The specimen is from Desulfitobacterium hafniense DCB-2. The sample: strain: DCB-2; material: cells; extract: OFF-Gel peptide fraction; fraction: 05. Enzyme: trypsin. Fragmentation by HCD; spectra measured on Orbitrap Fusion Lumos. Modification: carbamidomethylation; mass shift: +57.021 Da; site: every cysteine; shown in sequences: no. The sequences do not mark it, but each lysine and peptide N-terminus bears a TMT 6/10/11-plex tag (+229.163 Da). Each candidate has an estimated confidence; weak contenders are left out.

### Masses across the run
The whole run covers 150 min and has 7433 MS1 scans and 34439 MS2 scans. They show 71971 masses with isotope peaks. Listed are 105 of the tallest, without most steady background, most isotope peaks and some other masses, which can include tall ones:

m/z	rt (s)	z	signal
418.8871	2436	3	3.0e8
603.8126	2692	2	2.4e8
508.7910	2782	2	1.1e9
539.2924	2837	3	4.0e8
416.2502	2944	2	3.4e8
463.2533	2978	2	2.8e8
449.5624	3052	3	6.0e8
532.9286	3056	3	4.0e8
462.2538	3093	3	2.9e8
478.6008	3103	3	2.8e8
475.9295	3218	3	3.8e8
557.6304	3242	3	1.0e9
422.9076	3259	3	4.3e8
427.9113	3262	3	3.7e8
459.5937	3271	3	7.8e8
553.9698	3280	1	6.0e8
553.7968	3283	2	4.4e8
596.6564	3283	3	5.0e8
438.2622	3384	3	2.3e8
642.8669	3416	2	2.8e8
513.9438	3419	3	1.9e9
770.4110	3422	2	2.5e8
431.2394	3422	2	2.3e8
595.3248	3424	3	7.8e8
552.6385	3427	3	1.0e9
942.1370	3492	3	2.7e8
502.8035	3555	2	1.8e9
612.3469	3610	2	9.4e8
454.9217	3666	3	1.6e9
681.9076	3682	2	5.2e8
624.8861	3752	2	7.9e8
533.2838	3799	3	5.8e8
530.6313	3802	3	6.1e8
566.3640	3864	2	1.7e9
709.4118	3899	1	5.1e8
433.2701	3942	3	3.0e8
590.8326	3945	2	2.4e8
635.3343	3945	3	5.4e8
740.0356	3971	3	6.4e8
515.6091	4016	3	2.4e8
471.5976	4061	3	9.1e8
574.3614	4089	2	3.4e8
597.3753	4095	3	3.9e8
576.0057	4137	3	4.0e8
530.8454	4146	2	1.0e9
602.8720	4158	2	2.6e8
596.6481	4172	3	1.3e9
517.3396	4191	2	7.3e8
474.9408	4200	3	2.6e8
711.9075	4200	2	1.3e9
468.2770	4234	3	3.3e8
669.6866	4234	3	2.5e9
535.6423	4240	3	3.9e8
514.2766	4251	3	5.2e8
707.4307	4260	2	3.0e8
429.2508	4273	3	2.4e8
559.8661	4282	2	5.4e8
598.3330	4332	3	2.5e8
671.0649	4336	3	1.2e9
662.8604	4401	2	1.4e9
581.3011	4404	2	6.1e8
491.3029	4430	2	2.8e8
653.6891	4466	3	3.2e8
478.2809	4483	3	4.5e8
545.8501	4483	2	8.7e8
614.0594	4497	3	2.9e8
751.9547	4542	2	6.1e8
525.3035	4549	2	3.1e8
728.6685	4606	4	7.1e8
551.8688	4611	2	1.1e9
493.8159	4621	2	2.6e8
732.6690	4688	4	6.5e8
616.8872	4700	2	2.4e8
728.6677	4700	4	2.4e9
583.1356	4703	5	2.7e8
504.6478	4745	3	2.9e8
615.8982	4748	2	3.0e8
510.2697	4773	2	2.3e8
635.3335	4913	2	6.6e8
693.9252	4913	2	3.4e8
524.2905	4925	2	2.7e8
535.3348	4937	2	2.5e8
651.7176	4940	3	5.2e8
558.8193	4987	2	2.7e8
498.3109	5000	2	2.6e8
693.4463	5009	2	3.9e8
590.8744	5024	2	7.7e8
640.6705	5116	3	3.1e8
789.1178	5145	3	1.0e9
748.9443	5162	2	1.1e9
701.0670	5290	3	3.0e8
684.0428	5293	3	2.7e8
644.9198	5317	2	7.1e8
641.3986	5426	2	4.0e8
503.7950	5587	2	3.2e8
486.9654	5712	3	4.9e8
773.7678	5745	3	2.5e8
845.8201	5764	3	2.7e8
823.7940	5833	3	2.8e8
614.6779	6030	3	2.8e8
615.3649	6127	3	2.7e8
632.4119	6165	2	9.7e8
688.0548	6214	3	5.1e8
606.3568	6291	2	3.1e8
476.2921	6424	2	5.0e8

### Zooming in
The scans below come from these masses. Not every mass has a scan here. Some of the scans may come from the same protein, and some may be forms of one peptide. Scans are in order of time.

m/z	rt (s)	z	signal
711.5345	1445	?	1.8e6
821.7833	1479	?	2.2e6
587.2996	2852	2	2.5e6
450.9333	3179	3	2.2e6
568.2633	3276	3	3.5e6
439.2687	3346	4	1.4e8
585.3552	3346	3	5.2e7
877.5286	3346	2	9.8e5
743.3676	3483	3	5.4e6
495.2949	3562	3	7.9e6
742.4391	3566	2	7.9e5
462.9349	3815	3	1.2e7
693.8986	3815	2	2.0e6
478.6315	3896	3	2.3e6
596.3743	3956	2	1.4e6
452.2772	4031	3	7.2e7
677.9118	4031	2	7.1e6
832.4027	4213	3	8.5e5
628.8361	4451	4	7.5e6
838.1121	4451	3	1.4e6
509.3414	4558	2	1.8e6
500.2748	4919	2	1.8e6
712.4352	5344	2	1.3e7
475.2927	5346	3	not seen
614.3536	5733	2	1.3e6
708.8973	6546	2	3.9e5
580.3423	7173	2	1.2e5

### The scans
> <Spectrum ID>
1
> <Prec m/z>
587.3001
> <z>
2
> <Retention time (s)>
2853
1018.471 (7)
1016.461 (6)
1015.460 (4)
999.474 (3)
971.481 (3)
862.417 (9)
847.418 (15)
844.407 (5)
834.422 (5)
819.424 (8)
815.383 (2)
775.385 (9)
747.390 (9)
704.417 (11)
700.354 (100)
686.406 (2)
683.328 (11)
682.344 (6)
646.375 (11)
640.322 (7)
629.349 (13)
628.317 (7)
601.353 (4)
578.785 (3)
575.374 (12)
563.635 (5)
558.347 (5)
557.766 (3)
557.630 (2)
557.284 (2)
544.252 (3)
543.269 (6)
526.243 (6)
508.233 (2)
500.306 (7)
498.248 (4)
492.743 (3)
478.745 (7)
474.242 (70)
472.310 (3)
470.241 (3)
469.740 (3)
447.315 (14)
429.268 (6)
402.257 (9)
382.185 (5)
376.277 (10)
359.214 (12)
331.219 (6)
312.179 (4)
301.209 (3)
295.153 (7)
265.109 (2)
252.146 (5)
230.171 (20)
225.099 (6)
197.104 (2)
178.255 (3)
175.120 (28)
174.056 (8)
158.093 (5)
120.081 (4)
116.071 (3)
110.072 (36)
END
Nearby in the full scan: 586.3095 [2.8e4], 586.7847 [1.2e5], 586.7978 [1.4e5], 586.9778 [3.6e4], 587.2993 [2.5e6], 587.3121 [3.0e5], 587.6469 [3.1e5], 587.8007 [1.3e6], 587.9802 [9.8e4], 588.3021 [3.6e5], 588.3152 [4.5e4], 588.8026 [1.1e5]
ID: EDPGFSHR (firm)
Peak identities:
- 700.354: y6
- 474.242: b2
- 110.072: immonium H
- 175.120: y1
- 230.171: whole tag
- 359.214: b1
- 683.328: y6-NH3
- 775.385: b5
- 747.390: a5
- 862.417: b6
- 628.317: b4
- 295.153: y2-NH3
- 526.243: int(PGFSH)
- 225.099: int(SH)
- 331.219: a1
- 682.344: y6-H2O
- 834.422: a6
- 158.093: y1-NH3
- 844.407: b6-H2O
- 382.185: y3-NH3
- 120.081: immonium F
- 312.179: y2
- 578.785: p-NH3^2
- 971.481: a7
- 999.474: b7
- 197.104: int(SH-CO)
- 815.383: y7

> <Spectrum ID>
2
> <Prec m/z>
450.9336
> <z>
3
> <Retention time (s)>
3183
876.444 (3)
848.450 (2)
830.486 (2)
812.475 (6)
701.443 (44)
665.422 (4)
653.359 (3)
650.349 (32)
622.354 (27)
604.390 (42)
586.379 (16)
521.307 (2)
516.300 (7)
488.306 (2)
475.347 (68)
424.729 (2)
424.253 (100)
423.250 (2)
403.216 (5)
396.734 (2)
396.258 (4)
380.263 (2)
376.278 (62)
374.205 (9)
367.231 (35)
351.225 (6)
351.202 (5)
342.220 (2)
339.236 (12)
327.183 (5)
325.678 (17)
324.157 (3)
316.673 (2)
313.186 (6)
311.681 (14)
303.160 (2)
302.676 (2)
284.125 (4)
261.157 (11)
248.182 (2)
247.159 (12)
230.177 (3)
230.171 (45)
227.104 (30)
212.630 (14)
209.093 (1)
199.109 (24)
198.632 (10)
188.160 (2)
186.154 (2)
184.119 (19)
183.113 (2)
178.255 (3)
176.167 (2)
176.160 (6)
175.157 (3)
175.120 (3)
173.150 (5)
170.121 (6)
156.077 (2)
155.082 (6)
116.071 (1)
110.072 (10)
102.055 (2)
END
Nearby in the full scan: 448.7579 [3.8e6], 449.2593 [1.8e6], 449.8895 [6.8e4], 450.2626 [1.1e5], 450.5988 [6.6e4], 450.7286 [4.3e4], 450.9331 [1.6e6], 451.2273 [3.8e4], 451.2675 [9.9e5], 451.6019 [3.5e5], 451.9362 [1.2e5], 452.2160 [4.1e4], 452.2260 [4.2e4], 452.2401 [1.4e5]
ID: HGPEPEVK (firm)
Peak identities:
- 424.253: b2
- 475.347: y2
- 376.278: y1
- 230.171: whole tag
- 701.443: y4
- 604.390: y3
- 367.231: b1
- 650.349: b4
- 227.104: int(PE)
- 622.354: a4
- 199.109: int(PE-CO)
- 184.119: b1^2
- 325.678: b4^2
- 586.379: y3-H2O
- 212.630: b2^2
- 339.236: a1
- 261.157: b3^2
- 110.072: immonium H
- 374.205: b5^2
- 351.225: y4^2
- 812.475: y5-H2O
- 155.082: int(GP)
- 284.125: int(GPE)
- 396.258: a2
- 324.157: int(PEP)
- 876.444: b6
- 316.673: b4-H2O^2
- 342.220: y4-H2O^2
- 102.055: immonium E
- 830.486: y5
- 848.450: a6
- 521.307: b3
- 209.093: int(PE-H2O)

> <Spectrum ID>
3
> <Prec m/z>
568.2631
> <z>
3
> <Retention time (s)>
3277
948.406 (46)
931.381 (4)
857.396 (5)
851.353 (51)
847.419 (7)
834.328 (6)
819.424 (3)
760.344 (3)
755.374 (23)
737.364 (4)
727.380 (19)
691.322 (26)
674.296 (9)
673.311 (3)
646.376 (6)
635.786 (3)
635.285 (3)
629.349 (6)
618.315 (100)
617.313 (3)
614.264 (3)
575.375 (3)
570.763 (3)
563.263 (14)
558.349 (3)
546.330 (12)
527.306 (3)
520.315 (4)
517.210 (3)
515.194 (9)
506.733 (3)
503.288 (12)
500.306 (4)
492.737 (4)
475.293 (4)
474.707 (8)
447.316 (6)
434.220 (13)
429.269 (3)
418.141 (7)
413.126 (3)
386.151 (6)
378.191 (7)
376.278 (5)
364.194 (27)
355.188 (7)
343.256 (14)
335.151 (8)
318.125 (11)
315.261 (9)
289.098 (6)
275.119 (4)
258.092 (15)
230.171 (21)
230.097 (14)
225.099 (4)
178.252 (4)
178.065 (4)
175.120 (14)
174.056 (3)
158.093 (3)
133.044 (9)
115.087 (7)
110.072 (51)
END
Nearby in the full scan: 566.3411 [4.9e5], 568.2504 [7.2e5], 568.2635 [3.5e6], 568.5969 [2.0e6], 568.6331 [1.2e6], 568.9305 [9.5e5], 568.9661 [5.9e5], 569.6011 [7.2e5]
ID: ICDHPCQEVCR (firm)
Peak identities:
- 618.315: b3
- 110.072: immonium H
- 851.353: y6
- 948.406: y7
- 691.322: y5
- 755.374: b4
- 230.171: whole tag
- 727.380: a4
- 258.092: int(PC)
- 343.256: b1
- 563.263: y4
- 230.097: int(PC-CO)
- 175.120: y1
- 434.220: y3
- 503.288: b2
- 318.125: y2-NH3
- 674.296: y5-NH3
- 515.194: int(PCQE)
- 315.261: a1
- 133.044: immonium C(cam)
- 474.707: y7^2
- 335.151: y2
- 418.141: int(CQE)
- 378.191: b4^2
- 289.098: int(CQ)
- 386.151: int(PCQ)
- 834.328: y6-NH3
- 737.364: b4-H2O
- 475.293: a2
- 931.381: y7-NH3
- 673.311: y5-H2O
- 158.093: y1-NH3
- 635.786: b8^2 iso1
- 506.733: b6^2
- 413.126: int(CDH)
- 614.264: int(PCQEV)
- 517.210: int(CQEV)
- 635.285: b8^2
- 570.763: b7^2

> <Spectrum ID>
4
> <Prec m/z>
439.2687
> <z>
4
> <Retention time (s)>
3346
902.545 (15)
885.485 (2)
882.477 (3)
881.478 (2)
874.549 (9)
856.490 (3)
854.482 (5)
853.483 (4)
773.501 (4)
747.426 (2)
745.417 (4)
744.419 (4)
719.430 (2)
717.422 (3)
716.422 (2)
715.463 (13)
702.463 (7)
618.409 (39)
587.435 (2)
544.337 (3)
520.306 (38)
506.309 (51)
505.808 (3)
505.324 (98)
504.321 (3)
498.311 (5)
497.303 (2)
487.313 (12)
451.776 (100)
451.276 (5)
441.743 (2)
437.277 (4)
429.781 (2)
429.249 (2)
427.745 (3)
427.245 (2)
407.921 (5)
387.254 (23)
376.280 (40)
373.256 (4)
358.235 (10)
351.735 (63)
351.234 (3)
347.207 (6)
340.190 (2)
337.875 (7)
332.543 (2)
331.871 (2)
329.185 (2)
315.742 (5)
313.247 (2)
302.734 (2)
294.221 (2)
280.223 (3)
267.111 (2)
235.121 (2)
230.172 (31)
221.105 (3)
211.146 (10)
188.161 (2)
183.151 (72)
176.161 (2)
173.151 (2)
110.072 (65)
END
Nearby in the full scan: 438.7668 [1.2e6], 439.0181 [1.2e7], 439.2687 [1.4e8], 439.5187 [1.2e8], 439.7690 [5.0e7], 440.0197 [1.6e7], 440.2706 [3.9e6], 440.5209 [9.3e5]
ID: KDAEHPIEK (firm)
Peak identities:
- 451.776: b4^2
- 505.324: y2
- 183.151: int(PI-CO)
- 110.072: immonium H
- 351.735: b2^2
- 376.280: y1
- 618.409: y3
- 520.306: b5^2
- 230.172: whole tag
- 387.254: b3^2
- 902.545: b4
- 715.463: y4
- 487.313: y2-H2O
- 358.235: y4^2
- 211.146: int(PI)
- 874.549: a4
- 702.463: b2
- 347.207: b5^3
- 773.501: b3
- 340.190: int(PIE)
- 235.121: int(HP)
- 294.221: b1^2
- 267.111: int(EH)
- 587.435: b1

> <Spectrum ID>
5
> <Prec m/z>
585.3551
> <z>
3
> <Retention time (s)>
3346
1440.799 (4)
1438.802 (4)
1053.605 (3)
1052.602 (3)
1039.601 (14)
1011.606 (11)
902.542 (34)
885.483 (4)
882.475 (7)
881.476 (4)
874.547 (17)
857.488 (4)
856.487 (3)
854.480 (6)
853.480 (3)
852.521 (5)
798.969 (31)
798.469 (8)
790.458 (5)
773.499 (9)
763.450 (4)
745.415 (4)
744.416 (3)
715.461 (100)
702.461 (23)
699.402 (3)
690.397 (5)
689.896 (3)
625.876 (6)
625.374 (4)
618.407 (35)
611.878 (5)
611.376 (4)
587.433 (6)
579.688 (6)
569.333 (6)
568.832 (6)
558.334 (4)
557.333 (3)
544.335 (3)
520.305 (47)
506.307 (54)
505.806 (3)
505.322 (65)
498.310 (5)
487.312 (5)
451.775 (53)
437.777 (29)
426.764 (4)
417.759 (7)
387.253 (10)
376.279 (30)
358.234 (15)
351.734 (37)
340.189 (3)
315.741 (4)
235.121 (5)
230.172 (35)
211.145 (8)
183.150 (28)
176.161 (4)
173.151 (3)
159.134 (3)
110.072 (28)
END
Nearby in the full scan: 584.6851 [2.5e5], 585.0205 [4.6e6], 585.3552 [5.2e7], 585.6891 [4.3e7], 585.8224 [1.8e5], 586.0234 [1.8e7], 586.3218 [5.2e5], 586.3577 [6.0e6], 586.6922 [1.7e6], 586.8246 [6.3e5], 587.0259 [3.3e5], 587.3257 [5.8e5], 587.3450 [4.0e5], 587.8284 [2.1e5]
Same neutral mass as scan 4, at another charge and at about the same time. Shared peaks include that scan's b4, b4^2, b5^2, y1, y2, y3, y4 and y4^2.
ID: KDAEHPIEK (firm)
Peak identities:
- 715.461: y4
- 505.322: y2
- 451.775: b4^2
- 520.305: b5^2
- 351.734: b2^2
- 230.172: whole tag
- 618.407: y3
- 902.542: b4
- 376.279: y1
- 110.072: immonium H
- 183.150: int(PI-CO)
- 702.461: b2
- 874.547: a4
- 358.234: y4^2
- 1039.601: b5
- 1011.606: a5
- 387.253: b3^2
- 773.499: b3
- 211.145: int(PI)
- 417.759: y5-H2O^2
- 569.333: b6^2 iso1
- 568.832: b6^2
- 587.433: b1
- 625.876: b7^2 iso1
- 487.312: y2-H2O
- 235.121: int(HP)
- 690.397: b8^2 iso1
- 852.521: y5
- 625.374: b7^2
- 426.764: y5^2
- 1053.605: y7 iso1
- 340.189: int(PIE)
- 689.896: b8^2
- 1052.602: y7

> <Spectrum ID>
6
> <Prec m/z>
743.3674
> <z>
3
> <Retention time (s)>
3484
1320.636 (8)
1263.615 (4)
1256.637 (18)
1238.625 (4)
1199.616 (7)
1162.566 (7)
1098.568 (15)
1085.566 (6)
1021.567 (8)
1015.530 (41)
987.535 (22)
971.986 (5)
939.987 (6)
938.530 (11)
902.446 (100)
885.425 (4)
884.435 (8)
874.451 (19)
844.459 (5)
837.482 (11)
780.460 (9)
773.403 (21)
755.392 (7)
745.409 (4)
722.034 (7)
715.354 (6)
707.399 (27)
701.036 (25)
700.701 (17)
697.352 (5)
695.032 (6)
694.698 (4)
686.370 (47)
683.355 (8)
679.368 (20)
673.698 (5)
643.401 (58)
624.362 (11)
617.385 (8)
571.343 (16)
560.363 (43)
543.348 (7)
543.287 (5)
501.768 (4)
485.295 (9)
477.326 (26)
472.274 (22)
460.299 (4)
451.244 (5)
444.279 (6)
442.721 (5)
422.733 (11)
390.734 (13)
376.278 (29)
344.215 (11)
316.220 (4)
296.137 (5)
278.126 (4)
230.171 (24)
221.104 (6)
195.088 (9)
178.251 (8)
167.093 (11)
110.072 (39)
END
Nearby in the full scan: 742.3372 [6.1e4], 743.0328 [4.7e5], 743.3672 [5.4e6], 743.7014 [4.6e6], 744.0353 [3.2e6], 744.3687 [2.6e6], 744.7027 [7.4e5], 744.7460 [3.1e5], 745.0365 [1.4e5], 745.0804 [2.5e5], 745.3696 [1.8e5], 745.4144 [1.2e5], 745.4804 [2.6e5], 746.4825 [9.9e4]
ID: NQVDSEIM[Oxidation]TGHMM[Dioxidation]TK (speculative); NQVDSEIM[Oxidation]TGHM[Dioxidation]MTK (speculative); NQVDSEIMTGHM[Dioxidation]M[Oxidation]TK (speculative)
Too few site-determining ions to place the modification firmly.
Peak identities for the first candidate:
- 902.446: b6
- 686.370: b4
- 1015.530: b7
- 110.072: immonium H
- 376.278: y1
- 477.326: y2
- 230.171: whole tag
- 987.535: a7
- 472.274: b2
- 773.403: b5
- 874.451: a6
- 1256.637: b10-CH4SO
- 571.343: b3
- 1098.568: b8-CH4SO
- 344.215: b1
- 167.093: int(GH-CO)
- 195.088: int(GH)
- 884.435: b6-H2O
- 1320.636: b10
- 1199.616: b9-CH4SO
- 722.034: p-CH4SO^3
- 1162.566: b8
- 543.348: a3
- 755.392: b5-H2O
- 444.279: a2
- 296.137: int(TGH)
- 316.220: a1
- 885.425: b6-NH3
- 278.126: int(TGH-H2O)
- 745.409: a5
- 1263.615: b9
- 460.299: y2-NH3

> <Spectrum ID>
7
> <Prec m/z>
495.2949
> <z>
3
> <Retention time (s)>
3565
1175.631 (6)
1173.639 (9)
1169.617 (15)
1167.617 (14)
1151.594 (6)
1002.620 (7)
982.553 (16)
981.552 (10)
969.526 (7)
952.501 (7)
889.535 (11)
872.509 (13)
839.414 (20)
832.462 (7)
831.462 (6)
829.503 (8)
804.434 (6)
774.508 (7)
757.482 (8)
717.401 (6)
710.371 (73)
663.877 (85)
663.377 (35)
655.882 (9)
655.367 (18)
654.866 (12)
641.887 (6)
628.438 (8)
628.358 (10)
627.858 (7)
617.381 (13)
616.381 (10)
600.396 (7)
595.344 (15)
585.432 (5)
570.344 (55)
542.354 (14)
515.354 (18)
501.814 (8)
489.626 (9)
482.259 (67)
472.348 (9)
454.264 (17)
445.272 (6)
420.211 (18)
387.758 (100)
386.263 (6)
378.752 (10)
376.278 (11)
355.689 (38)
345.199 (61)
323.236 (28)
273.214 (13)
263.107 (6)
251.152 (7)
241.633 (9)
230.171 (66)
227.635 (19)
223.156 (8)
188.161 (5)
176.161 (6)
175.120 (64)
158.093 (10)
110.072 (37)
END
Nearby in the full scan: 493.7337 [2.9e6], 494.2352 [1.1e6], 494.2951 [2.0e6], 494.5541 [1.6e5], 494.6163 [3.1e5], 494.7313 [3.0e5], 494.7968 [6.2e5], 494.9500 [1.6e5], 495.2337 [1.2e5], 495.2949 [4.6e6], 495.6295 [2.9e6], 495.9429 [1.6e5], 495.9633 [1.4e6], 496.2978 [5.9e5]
ID: DHLDELKR (firm)
Peak identities:
- 387.758: y4^2
- 710.371: b4
- 482.259: b2
- 230.171: whole tag
- 175.120: y1
- 345.199: b1
- 570.344: y7^2
- 355.689: b4^2
- 110.072: immonium H
- 323.236: y3^2
- 839.414: b5
- 515.354: y2-NH3
- 420.211: b5^2
- 454.264: a2
- 595.344: b3
- 872.509: y5-NH3
- 889.535: y5
- 378.752: y4-H2O^2
- 158.093: y1-NH3
- 241.633: b2^2
- 628.438: y3-NH3
- 223.156: int(HL-CO)
- 757.482: y4-NH3
- 501.814: y6^2
- 251.152: int(HL)
- 952.501: b6
- 600.396: int(ELK)
- 1002.620: y6
- 774.508: y4
- 445.272: y5^2

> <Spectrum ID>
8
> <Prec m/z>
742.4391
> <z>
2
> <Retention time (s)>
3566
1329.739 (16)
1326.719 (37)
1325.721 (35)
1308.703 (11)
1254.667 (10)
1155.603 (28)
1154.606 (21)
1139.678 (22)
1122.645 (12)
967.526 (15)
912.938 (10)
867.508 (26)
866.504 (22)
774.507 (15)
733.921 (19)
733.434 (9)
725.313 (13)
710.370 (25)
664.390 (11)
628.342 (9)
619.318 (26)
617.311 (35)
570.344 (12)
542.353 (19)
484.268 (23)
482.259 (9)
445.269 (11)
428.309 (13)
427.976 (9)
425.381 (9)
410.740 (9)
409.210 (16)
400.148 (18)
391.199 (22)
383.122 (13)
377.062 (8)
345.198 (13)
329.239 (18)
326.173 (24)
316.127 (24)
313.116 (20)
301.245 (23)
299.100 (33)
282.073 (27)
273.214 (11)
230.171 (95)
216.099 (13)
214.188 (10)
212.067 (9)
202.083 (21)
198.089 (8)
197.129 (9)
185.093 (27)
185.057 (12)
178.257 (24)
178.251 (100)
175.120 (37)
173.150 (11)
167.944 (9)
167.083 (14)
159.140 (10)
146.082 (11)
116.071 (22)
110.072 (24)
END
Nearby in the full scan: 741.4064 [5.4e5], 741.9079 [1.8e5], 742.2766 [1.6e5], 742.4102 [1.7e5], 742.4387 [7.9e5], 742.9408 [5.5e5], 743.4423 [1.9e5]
Same neutral mass as scan 7, at another charge and at about the same time. The peaks in common include that scan's b1, b2, b4, y1, y4, y5^2 and y7^2.
ID: DHLDELKR (good)
Peak identities:
- 230.171: whole tag
- 175.120: y1
- 710.370: b4
- 110.072: immonium H
- 1139.678: y7
- 733.921: p-NH3^2
- 774.507: y4
- 345.198: b1
- 570.344: y7^2
- 1122.645: y7-NH3
- 445.269: y5^2
- 733.434: p-H2O^2
- 482.259: b2

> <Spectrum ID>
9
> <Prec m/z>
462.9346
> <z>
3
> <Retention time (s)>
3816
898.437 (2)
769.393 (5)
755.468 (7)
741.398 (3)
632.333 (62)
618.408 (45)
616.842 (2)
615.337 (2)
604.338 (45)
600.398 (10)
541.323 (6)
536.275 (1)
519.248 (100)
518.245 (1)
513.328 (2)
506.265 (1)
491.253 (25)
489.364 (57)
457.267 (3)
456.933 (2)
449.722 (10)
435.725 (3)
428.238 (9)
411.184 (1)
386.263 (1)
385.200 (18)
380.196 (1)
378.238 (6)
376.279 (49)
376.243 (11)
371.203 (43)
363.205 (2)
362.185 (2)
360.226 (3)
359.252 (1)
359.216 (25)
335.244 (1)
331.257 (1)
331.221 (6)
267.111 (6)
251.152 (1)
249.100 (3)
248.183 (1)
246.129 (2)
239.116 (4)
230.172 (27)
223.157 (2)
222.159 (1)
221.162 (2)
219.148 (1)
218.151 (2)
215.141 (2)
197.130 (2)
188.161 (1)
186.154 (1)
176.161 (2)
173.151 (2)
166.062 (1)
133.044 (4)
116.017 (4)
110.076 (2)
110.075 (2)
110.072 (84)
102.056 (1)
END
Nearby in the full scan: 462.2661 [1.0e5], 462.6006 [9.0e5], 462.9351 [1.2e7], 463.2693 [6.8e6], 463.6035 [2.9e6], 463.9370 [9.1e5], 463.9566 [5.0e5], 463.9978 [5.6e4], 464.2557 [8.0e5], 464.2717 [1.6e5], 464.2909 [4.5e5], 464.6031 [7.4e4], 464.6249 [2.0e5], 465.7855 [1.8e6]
ID: ECLHELK (firm)
Peak identities:
- 519.248: b2
- 110.072: immonium H
- 632.333: b3
- 489.364: y2
- 376.279: y1
- 604.338: a3
- 618.408: y3
- 230.172: whole tag
- 491.253: a2
- 359.216: b1
- 385.200: b4^2
- 600.398: y3-H2O
- 449.722: b5^2
- 755.468: y4
- 378.238: y4^2
- 267.111: int(HE)
- 331.221: a1
- 769.393: b4
- 133.044: immonium C(cam)
- 239.116: int(HE-CO)
- 741.398: a4
- 249.100: int(HE-H2O)
- 457.267: p-H2O^3 iso1
- 456.933: p-H2O^3
- 898.437: b5
- 362.185: int(LHE-H2O)
- 223.157: int(LH-CO)
- 380.196: int(LHE)
- 102.056: immonium E
- 359.252: y1-NH3
- 251.152: int(LH)
- 506.265: b6^2
- 411.184: int(CLH)

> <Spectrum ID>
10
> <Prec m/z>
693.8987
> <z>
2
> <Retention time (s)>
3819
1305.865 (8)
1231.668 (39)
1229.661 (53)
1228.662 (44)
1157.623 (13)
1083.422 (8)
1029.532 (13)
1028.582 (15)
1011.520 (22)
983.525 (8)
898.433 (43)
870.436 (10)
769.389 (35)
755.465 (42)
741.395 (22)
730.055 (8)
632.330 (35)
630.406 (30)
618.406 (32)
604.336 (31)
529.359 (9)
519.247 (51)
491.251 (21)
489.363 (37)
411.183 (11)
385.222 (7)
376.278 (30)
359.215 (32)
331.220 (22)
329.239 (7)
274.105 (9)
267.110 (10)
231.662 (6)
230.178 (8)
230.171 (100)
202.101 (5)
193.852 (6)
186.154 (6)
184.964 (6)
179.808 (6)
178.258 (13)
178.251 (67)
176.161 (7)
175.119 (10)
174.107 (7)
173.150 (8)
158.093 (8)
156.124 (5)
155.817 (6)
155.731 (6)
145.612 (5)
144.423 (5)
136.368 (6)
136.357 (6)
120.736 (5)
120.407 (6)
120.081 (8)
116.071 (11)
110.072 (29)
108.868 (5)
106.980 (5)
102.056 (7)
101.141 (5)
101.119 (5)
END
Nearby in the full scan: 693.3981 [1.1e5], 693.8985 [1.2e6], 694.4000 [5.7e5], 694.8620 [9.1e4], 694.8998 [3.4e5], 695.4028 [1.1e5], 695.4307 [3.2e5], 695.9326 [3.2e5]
Same neutral mass as scan 9, in a different charge state and at about the same time. Shared peaks include scan 9's b2, b3, b4, b5, y1, y2, y3 and y4.
ID: ECLHELK (firm)
Peak identities:
- 230.171: whole tag
- 519.247: b2
- 898.433: b5
- 755.465: y4
- 489.363: y2
- 769.389: b4
- 632.330: b3
- 618.406: y3
- 359.215: b1
- 604.336: a3
- 376.278: y1
- 110.072: immonium H
- 741.395: a4
- 331.220: a1
- 1011.520: b6
- 491.251: a2
- 1028.582: y6
- 411.183: int(CLH)
- 870.436: a5
- 267.110: int(HE)
- 983.525: a6
- 102.056: immonium E

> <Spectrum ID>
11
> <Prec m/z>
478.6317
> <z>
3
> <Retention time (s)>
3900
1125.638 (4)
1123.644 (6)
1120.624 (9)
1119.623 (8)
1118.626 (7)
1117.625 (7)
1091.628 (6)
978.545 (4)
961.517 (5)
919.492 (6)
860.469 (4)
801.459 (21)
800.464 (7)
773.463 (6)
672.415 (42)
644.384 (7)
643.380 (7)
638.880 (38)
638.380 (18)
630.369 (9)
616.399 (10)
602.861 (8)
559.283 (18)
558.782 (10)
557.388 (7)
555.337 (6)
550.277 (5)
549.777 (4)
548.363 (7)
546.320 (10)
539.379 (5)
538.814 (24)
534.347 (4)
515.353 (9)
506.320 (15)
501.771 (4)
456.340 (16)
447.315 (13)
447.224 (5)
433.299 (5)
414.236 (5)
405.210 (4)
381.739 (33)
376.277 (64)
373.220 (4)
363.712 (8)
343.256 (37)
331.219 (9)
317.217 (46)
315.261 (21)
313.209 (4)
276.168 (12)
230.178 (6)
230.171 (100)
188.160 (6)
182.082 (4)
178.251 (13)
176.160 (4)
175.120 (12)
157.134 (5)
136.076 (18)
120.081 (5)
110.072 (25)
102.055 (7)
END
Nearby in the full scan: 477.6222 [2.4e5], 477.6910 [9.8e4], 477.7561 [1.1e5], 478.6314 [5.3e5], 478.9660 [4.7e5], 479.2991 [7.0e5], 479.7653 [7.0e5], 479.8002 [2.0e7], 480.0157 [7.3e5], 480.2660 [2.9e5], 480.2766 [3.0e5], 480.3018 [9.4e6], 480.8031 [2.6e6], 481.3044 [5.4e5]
ID: IITDETRK (firm)
Peak identities:
- 230.171: whole tag
- 376.277: y1
- 317.217: y3^2
- 672.415: b4
- 343.256: b1
- 381.739: y4^2
- 801.459: b5
- 315.261: a1
- 456.340: b2
- 546.320: y7^2
- 616.399: y3-NH3
- 515.353: y2-NH3
- 557.388: b3
- 102.055: immonium E
- 773.463: a5
- 1091.628: y7
- 539.379: b3-H2O
- 961.517: y6-NH3
- 978.545: y6
- 860.469: y5-NH3

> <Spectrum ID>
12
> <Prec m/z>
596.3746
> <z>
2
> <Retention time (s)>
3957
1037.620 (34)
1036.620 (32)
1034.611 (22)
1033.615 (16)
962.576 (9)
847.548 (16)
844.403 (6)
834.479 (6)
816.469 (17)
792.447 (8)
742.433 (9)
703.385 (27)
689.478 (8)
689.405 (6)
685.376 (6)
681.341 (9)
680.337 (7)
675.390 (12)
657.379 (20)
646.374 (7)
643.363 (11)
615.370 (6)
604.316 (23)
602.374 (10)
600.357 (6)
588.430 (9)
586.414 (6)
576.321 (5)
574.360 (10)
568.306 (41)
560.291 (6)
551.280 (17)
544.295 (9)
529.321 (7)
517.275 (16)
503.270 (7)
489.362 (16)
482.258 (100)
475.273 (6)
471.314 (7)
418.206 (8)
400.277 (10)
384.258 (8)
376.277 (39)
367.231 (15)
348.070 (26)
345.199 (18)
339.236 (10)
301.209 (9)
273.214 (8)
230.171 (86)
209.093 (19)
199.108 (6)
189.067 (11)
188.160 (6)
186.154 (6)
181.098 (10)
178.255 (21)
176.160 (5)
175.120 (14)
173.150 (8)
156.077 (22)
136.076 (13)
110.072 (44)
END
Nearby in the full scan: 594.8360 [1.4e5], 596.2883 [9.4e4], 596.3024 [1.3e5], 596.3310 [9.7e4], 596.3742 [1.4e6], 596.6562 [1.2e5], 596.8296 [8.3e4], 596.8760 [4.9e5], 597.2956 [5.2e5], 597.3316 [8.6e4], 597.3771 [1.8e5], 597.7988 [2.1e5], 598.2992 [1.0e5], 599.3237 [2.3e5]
ID: DGTTVIK (firm)
Peak identities:
- 230.171: whole tag
- 376.277: y1
- 703.385: b5
- 604.316: b4
- 345.199: b1
- 816.469: b6
- 489.362: y2
- 847.548: y6
- 675.390: a5
- 588.430: y3
- 689.478: y4
- 503.270: b3
- 475.273: a3
- 685.376: b5-H2O
- 576.321: a4

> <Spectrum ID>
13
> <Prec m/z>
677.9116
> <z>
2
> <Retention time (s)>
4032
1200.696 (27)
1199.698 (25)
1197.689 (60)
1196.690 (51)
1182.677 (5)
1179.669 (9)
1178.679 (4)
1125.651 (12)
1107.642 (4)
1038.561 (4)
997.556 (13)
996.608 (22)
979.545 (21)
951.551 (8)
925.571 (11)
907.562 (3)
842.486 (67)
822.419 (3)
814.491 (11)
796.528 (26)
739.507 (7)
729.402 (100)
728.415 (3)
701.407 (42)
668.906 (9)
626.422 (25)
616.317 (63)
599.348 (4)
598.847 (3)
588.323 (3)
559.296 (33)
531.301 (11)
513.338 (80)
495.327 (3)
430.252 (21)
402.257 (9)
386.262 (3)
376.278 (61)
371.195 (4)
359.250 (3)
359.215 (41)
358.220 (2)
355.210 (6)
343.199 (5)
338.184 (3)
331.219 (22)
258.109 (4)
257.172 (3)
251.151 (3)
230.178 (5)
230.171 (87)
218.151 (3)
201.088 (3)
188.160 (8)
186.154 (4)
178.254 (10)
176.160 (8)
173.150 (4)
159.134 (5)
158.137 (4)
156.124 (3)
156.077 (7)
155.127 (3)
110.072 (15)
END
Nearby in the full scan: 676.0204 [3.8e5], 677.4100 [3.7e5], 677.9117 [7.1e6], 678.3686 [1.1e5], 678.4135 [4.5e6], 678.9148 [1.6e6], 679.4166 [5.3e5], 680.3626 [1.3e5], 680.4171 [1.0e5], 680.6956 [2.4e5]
ID: EAEGLIHK (firm)
Peak identities:
- 729.402: b5
- 230.171: whole tag
- 513.338: y2
- 842.486: b6
- 616.317: b4
- 376.278: y1
- 701.407: a5
- 359.215: b1
- 559.296: b3
- 796.528: y5
- 626.422: y3
- 331.219: a1
- 996.608: y7
- 430.252: b2
- 979.545: b7
- 110.072: immonium H
- 814.491: a6
- 531.301: a3
- 925.571: y6
- 402.257: a2
- 668.906: p-H2O^2
- 951.551: a7
- 739.507: y4
- 258.109: int(AEG)
- 371.195: int(AEGL)
- 495.327: y2-H2O
- 251.151: int(IH)
- 907.562: y6-H2O
- 588.323: a4
- 201.088: int(AE)
- 359.250: y1-NH3

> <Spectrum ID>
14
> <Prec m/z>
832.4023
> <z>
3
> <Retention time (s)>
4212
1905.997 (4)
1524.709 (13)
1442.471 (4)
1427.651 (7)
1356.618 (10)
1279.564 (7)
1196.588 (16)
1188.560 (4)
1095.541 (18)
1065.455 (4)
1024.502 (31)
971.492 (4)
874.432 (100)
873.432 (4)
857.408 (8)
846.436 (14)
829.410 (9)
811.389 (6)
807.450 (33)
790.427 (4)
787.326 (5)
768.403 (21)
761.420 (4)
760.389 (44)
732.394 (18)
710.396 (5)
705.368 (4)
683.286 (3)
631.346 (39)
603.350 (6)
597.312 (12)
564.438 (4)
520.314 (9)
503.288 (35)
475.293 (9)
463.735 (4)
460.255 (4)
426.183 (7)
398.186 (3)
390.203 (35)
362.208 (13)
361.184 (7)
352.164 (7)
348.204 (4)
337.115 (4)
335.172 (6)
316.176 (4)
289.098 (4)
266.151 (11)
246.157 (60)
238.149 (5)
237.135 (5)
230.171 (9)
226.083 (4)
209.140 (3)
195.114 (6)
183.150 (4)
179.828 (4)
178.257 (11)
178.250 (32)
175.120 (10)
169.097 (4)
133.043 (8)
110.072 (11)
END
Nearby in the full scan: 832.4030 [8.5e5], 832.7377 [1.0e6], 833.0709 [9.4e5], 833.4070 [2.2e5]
ID: CIQENPPACTAGCPIHVDAR (firm)
Peak identities:
- 874.432: b5
- 246.157: y2
- 760.389: b4
- 631.346: b3
- 390.203: b1
- 503.288: b2
- 807.450: y7
- 1024.502: y9
- 732.394: a4
- 1095.541: y10
- 1196.588: y11
- 846.436: a5
- 362.208: a1
- 1524.709: y14
- 597.312: y5
- 266.151: int(PPA)
- 110.072: immonium H
- 175.120: y1
- 1356.618: y12
- 475.293: a2
- 230.171: whole tag
- 857.408: b5-NH3
- 133.043: immonium C(cam)
- 426.183: int(PPAC)
- 361.184: y3
- 352.164: int(HVD)
- 1427.651: y13
- 603.350: a3
- 811.389: y15^2
- 195.114: int(PP)
- 237.135: int(HV)
- 710.396: y6
- 348.204: int(PIH)
- 460.255: y4
- 289.098: int(AGC)
- 790.427: y7-NH3
- 169.097: int(PA)
- 971.492: b6
- 209.140: int(HV-CO)

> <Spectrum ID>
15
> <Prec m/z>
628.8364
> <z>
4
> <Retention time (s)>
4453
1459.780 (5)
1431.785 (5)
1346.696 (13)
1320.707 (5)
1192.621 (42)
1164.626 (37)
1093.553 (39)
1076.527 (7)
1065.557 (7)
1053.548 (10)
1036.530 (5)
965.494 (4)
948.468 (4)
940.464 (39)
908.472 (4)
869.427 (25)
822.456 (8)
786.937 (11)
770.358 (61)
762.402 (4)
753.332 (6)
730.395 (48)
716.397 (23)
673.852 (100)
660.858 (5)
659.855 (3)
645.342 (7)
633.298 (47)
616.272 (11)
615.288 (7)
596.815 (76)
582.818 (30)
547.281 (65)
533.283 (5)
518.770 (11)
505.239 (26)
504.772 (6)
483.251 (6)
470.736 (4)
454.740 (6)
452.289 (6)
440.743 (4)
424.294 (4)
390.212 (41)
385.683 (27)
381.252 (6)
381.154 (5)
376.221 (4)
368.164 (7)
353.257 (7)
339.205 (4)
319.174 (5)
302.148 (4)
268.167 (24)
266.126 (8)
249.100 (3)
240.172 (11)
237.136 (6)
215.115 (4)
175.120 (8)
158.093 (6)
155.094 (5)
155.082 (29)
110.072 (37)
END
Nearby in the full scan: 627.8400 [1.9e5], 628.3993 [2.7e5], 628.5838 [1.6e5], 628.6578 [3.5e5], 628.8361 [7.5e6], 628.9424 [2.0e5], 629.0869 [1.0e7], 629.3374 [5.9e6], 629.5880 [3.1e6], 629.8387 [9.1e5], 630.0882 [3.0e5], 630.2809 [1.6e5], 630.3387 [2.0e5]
ID: RTYEEGAGVPGLIAVHQDASGR (firm)
Peak identities:
- 673.852: b11^2
- 596.815: b9^2
- 547.281: b8^2
- 770.358: y7
- 730.395: b12^2
- 633.298: y6
- 1192.621: b9
- 390.212: y4
- 940.464: y9
- 1093.553: b8
- 110.072: immonium H
- 1164.626: a9
- 155.082: int(PG)
- 385.683: y7^2
- 505.239: y5
- 869.427: y8
- 268.167: int(PGL)
- 1346.696: b11
- 786.937: b13^2
- 616.272: y6-NH3
- 518.770: b7^2
- 1053.548: y10
- 266.126: int(HQ)
- 175.120: y1
- 822.456: b14^2
- 1076.527: b8-NH3
- 645.342: b10^2
- 615.288: y6-H2O
- 1065.557: a8
- 483.251: b6^2
- 237.136: int(VH)
- 452.289: int(PGLIA)
- 158.093: y1-NH3
- 454.740: b5^2
- 753.332: y7-NH3
- 381.252: int(PGLI)
- 1459.780: b12
- 381.154: int(HQD)
- 1431.785: a12
- 660.858: y13^2
- 1036.530: b7
- 319.174: y3
- 1320.707: y13
- 762.402: b4-NH3
- 302.148: y3-NH3
- 948.468: b6-NH3
- 908.472: b5
- 965.494: b6
- 215.115: y2-NH3
- 470.736: y9^2

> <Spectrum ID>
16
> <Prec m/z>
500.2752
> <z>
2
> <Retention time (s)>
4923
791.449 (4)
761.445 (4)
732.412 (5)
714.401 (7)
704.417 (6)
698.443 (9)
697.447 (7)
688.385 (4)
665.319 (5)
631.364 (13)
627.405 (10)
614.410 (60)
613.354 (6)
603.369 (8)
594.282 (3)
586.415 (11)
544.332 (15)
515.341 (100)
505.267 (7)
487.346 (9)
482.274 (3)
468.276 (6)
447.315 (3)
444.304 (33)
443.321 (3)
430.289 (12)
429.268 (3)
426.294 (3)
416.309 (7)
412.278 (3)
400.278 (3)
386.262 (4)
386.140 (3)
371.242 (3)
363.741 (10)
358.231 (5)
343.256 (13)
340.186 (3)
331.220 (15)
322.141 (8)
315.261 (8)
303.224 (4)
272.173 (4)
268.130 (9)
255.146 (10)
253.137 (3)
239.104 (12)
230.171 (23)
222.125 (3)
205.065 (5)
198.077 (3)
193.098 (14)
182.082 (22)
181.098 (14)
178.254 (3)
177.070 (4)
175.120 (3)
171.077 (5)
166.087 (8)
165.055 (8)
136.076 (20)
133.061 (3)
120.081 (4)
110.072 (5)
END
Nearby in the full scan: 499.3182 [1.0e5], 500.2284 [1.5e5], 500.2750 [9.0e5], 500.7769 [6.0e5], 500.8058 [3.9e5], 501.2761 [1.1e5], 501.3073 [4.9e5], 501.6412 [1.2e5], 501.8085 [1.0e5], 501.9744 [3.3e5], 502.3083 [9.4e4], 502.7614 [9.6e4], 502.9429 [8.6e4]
ID: TIAVM[Oxidation]GY (firm)
Peak identities:
- 515.341: b3
- 614.410: b4
- 444.304: b2
- 230.171: whole tag
- 182.082: y1
- 136.076: immonium Y
- 331.220: b1
- 239.104: y2
- 586.415: a4
- 487.346: a3
- 322.141: y3-CH4SO
- 697.447: b5-CH4SO
- 416.309: a2
- 468.276: p-CH4SO^2
- 205.065: int(M[Oxidation]G)
- 177.070: int(M[Oxidation]G-CO)
- 761.445: b5
- 303.224: a1
- 386.140: y3
- 426.294: b2-H2O

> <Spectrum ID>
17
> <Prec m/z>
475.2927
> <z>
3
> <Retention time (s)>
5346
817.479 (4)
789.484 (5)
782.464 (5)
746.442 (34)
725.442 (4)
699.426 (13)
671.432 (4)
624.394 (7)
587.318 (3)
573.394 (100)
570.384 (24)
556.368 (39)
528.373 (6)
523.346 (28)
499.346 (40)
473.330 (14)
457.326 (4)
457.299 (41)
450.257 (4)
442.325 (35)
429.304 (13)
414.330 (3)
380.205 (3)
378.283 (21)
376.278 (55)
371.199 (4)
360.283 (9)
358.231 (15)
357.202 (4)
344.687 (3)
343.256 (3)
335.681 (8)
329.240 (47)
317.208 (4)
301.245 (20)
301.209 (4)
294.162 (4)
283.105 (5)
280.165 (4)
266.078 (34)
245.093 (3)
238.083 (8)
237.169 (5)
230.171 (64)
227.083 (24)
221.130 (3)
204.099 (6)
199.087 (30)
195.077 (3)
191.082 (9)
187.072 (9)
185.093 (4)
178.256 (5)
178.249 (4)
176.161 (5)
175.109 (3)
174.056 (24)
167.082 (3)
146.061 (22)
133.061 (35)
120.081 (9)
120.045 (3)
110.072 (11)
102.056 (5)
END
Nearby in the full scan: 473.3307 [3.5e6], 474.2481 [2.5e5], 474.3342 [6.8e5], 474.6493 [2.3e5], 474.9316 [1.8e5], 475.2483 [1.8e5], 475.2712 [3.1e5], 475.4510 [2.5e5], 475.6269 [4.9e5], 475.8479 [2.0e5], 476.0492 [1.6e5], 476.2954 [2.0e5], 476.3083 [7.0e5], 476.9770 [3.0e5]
ID: AGVLETTFK (firm)
Peak identities:
- 230.171: whole tag
- 376.278: y1
- 457.299: b3
- 523.346: y2
- 570.384: b4
- 358.231: b2
- 429.304: a3
- 699.426: b5
- 120.081: immonium F
- 624.394: y3
- 102.056: immonium E
- 782.464: b6-H2O
- 671.432: a5
- 725.442: y4
- 301.209: b1

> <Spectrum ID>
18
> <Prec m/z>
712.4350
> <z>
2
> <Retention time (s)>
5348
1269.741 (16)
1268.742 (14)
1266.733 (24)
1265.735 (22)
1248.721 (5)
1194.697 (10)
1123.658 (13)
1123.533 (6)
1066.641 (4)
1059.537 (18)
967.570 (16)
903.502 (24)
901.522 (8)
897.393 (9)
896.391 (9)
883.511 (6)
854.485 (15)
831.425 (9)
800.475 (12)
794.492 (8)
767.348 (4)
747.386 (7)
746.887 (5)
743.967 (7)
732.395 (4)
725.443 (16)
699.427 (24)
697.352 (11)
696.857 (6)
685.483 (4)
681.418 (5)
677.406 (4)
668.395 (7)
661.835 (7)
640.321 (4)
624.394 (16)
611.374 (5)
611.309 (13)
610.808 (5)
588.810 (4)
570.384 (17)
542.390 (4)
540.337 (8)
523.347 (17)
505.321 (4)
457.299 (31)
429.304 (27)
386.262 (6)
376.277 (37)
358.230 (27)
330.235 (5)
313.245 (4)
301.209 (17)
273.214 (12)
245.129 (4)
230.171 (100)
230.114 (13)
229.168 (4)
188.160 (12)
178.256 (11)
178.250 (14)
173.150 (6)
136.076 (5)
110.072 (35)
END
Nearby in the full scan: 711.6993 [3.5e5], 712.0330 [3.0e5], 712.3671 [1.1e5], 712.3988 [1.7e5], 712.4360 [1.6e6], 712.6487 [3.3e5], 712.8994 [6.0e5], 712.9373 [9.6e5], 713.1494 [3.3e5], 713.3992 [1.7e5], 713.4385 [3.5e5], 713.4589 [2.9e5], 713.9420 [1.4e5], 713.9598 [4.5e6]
Same neutral mass as scan 17, in a different charge state and at about the same time. Recurring here: that scan's b2, b3, b4, b5, y1, y2, y3 and y4.
ID: AGVLETTFK (firm)
Peak identities:
- 230.171: whole tag
- 376.277: y1
- 457.299: b3
- 429.304: a3
- 358.230: b2
- 699.427: b5
- 301.209: b1
- 570.384: b4
- 523.347: y2
- 725.443: y4
- 967.570: y6
- 624.394: y3
- 854.485: y5
- 1123.658: y8
- 273.214: a1
- 800.475: b6
- 901.522: b7
- 883.511: b7-H2O
- 681.418: b5-H2O
- 330.235: a2
- 1066.641: y7
- 542.390: a4

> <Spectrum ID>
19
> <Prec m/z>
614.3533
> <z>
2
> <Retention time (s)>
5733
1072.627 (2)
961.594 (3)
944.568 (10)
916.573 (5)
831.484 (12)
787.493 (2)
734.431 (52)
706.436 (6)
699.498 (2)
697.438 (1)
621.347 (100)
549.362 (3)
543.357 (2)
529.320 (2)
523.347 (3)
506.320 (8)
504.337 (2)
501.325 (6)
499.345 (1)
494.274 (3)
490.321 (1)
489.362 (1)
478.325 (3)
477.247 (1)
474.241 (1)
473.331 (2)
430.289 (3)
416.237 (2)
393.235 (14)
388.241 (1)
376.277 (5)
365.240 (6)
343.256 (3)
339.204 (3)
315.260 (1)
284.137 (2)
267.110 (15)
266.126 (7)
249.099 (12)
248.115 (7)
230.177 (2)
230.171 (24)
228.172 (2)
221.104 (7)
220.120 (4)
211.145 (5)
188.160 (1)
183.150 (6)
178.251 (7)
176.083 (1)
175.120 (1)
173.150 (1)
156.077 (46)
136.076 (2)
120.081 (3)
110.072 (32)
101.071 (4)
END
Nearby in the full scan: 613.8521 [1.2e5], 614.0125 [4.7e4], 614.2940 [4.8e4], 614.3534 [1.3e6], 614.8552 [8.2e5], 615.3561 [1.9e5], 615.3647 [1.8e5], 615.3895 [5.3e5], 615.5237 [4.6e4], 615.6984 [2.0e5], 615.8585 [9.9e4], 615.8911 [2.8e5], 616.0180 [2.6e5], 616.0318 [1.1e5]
ID: YLDLPLQH (firm)
Peak identities:
- 621.347: b3
- 734.431: b4
- 156.077: y1
- 110.072: immonium H
- 230.171: whole tag
- 267.110: y2-NH3
- 393.235: b1
- 831.484: b5
- 944.568: b6
- 506.320: b2
- 266.126: y2-H2O
- 183.150: int(LP-CO)
- 706.436: a4
- 365.240: a1
- 916.573: a6
- 211.145: int(LP)
- 101.071: immonium Q
- 339.204: int(PLQ)
- 494.274: y4
- 478.325: a2
- 1072.627: b7
- 136.076: immonium Y
- 284.137: y2
- 477.247: y4-NH3

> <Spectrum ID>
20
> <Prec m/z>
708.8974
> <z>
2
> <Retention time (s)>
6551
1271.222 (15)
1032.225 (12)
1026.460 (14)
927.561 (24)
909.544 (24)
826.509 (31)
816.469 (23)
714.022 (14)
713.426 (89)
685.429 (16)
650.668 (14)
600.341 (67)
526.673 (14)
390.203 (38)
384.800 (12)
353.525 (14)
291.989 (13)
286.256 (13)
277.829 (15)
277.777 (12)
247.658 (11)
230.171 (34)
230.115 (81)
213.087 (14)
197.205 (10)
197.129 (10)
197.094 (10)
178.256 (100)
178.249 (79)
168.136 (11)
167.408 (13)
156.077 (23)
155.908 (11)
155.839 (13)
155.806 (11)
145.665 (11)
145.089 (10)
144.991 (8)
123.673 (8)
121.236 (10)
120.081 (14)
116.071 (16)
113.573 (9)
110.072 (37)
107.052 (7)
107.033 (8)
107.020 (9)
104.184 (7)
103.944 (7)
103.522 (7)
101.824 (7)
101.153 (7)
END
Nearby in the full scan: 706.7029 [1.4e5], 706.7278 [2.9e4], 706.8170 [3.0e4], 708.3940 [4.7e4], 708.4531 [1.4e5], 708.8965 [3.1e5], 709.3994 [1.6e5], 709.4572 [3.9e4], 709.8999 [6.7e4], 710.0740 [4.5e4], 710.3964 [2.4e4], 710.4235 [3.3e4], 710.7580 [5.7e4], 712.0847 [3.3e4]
ID: CPLIITM[Oxidation]LPN (firm)
Peak identities:
- 713.426: b4
- 230.115: y2
- 600.341: b3
- 390.203: b1
- 230.171: whole tag
- 826.509: b5
- 909.544: b6-H2O
- 927.561: b6
- 685.429: a4
- 213.087: y2-NH3

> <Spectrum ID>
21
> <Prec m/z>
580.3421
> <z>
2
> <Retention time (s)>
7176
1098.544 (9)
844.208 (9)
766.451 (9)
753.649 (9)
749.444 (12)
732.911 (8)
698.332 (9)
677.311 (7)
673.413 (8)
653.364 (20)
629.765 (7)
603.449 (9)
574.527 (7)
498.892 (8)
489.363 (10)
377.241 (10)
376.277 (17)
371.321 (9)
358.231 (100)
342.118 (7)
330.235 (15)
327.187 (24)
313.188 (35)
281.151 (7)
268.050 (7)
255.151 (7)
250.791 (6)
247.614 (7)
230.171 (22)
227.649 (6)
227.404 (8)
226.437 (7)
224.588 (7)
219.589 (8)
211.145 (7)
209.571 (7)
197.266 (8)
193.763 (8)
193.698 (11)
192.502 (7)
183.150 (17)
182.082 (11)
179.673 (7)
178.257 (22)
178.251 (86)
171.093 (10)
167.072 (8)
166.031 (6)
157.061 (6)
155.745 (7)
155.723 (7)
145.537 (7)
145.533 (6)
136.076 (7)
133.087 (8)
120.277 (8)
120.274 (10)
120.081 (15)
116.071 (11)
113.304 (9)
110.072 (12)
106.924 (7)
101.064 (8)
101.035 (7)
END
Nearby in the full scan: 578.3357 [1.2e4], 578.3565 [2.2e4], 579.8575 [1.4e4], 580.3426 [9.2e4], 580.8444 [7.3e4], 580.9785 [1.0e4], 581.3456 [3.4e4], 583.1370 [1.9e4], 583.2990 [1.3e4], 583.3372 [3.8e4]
ID: not identified

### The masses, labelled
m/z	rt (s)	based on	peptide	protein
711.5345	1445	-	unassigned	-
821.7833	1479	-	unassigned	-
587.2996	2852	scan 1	EDPGFSHR	FAD dependent oxidoreductase (B8G1B5)
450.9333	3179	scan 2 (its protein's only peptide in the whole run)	HGPEPEVK	ATP-dependent DNA helicase replicase (B8FST8) (rests on one peptide)
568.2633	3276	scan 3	ICDHPCQEVCR	FAD dependent oxidoreductase (B8G1B5)
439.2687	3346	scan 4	KDAEHPIEK	ilvC
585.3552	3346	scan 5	KDAEHPIEK	ilvC
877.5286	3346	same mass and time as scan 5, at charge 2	KDAEHPIEK	ilvC
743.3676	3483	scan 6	NQVDSEIM[Oxidation]TGHMM[Dioxidation]TK (site uncertain)	rimO
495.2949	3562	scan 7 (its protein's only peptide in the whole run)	DHLDELKR	Rifampin ADP-ribosylating transferase (B8FW58) (rests on one peptide)
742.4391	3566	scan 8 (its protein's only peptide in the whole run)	DHLDELKR	Rifampin ADP-ribosylating transferase (B8FW58) (rests on one peptide)
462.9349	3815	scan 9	ECLHELK	ilvC
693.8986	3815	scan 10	ECLHELK	ilvC
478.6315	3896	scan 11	IITDETRK	ilvC
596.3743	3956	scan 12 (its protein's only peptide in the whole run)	DGTTVIK	LPXTG-motif cell wall anchor domain protein (B8FUN8) (rests on one peptide)
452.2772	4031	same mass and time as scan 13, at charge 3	EAEGLIHK	rimO
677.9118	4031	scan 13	EAEGLIHK	rimO
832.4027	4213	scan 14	CIQENPPACTAGCPIHVDAR	FAD dependent oxidoreductase (B8G1B5)
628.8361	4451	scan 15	RTYEEGAGVPGLIAVHQDASGR	ilvC
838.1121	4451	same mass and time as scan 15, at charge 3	RTYEEGAGVPGLIAVHQDASGR	ilvC
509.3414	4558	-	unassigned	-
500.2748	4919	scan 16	TIAVM[Oxidation]GY	ilvC
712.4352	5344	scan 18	AGVLETTFK	ilvC
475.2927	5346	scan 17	AGVLETTFK	ilvC
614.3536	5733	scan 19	YLDLPLQH	rimO
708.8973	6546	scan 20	CPLIITM[Oxidation]LPN	2-hydroxy-3-oxopropionate reductase (B8G116)
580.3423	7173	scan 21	unassigned	-

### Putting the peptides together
- Scans 1, 3 and 14: 3 peptides of FAD dependent oxidoreductase (Dhaf_3145, B8G1B5). These scans cover residues 17-36, 67-77 and 648-655 of its 769 residues.
- Scans 4, 5, 9, 10, 11, 15, 16, 17 and 18: 6 peptides of Ketol-acid reductoisomerase (NADP(+)) (ilvC, B8FU98). These scans cover residues 19-25, 139-160, 177-185, 227-233, 266-273 and 308-316 of its 333 residues.
- Scans 6, 13 and 19: 3 peptides of Ribosomal protein uS12 methylthiotransferase RimO (rimO, Q24W37). These scans cover residues 18-32, 261-268 and 285-292 of its 445 residues.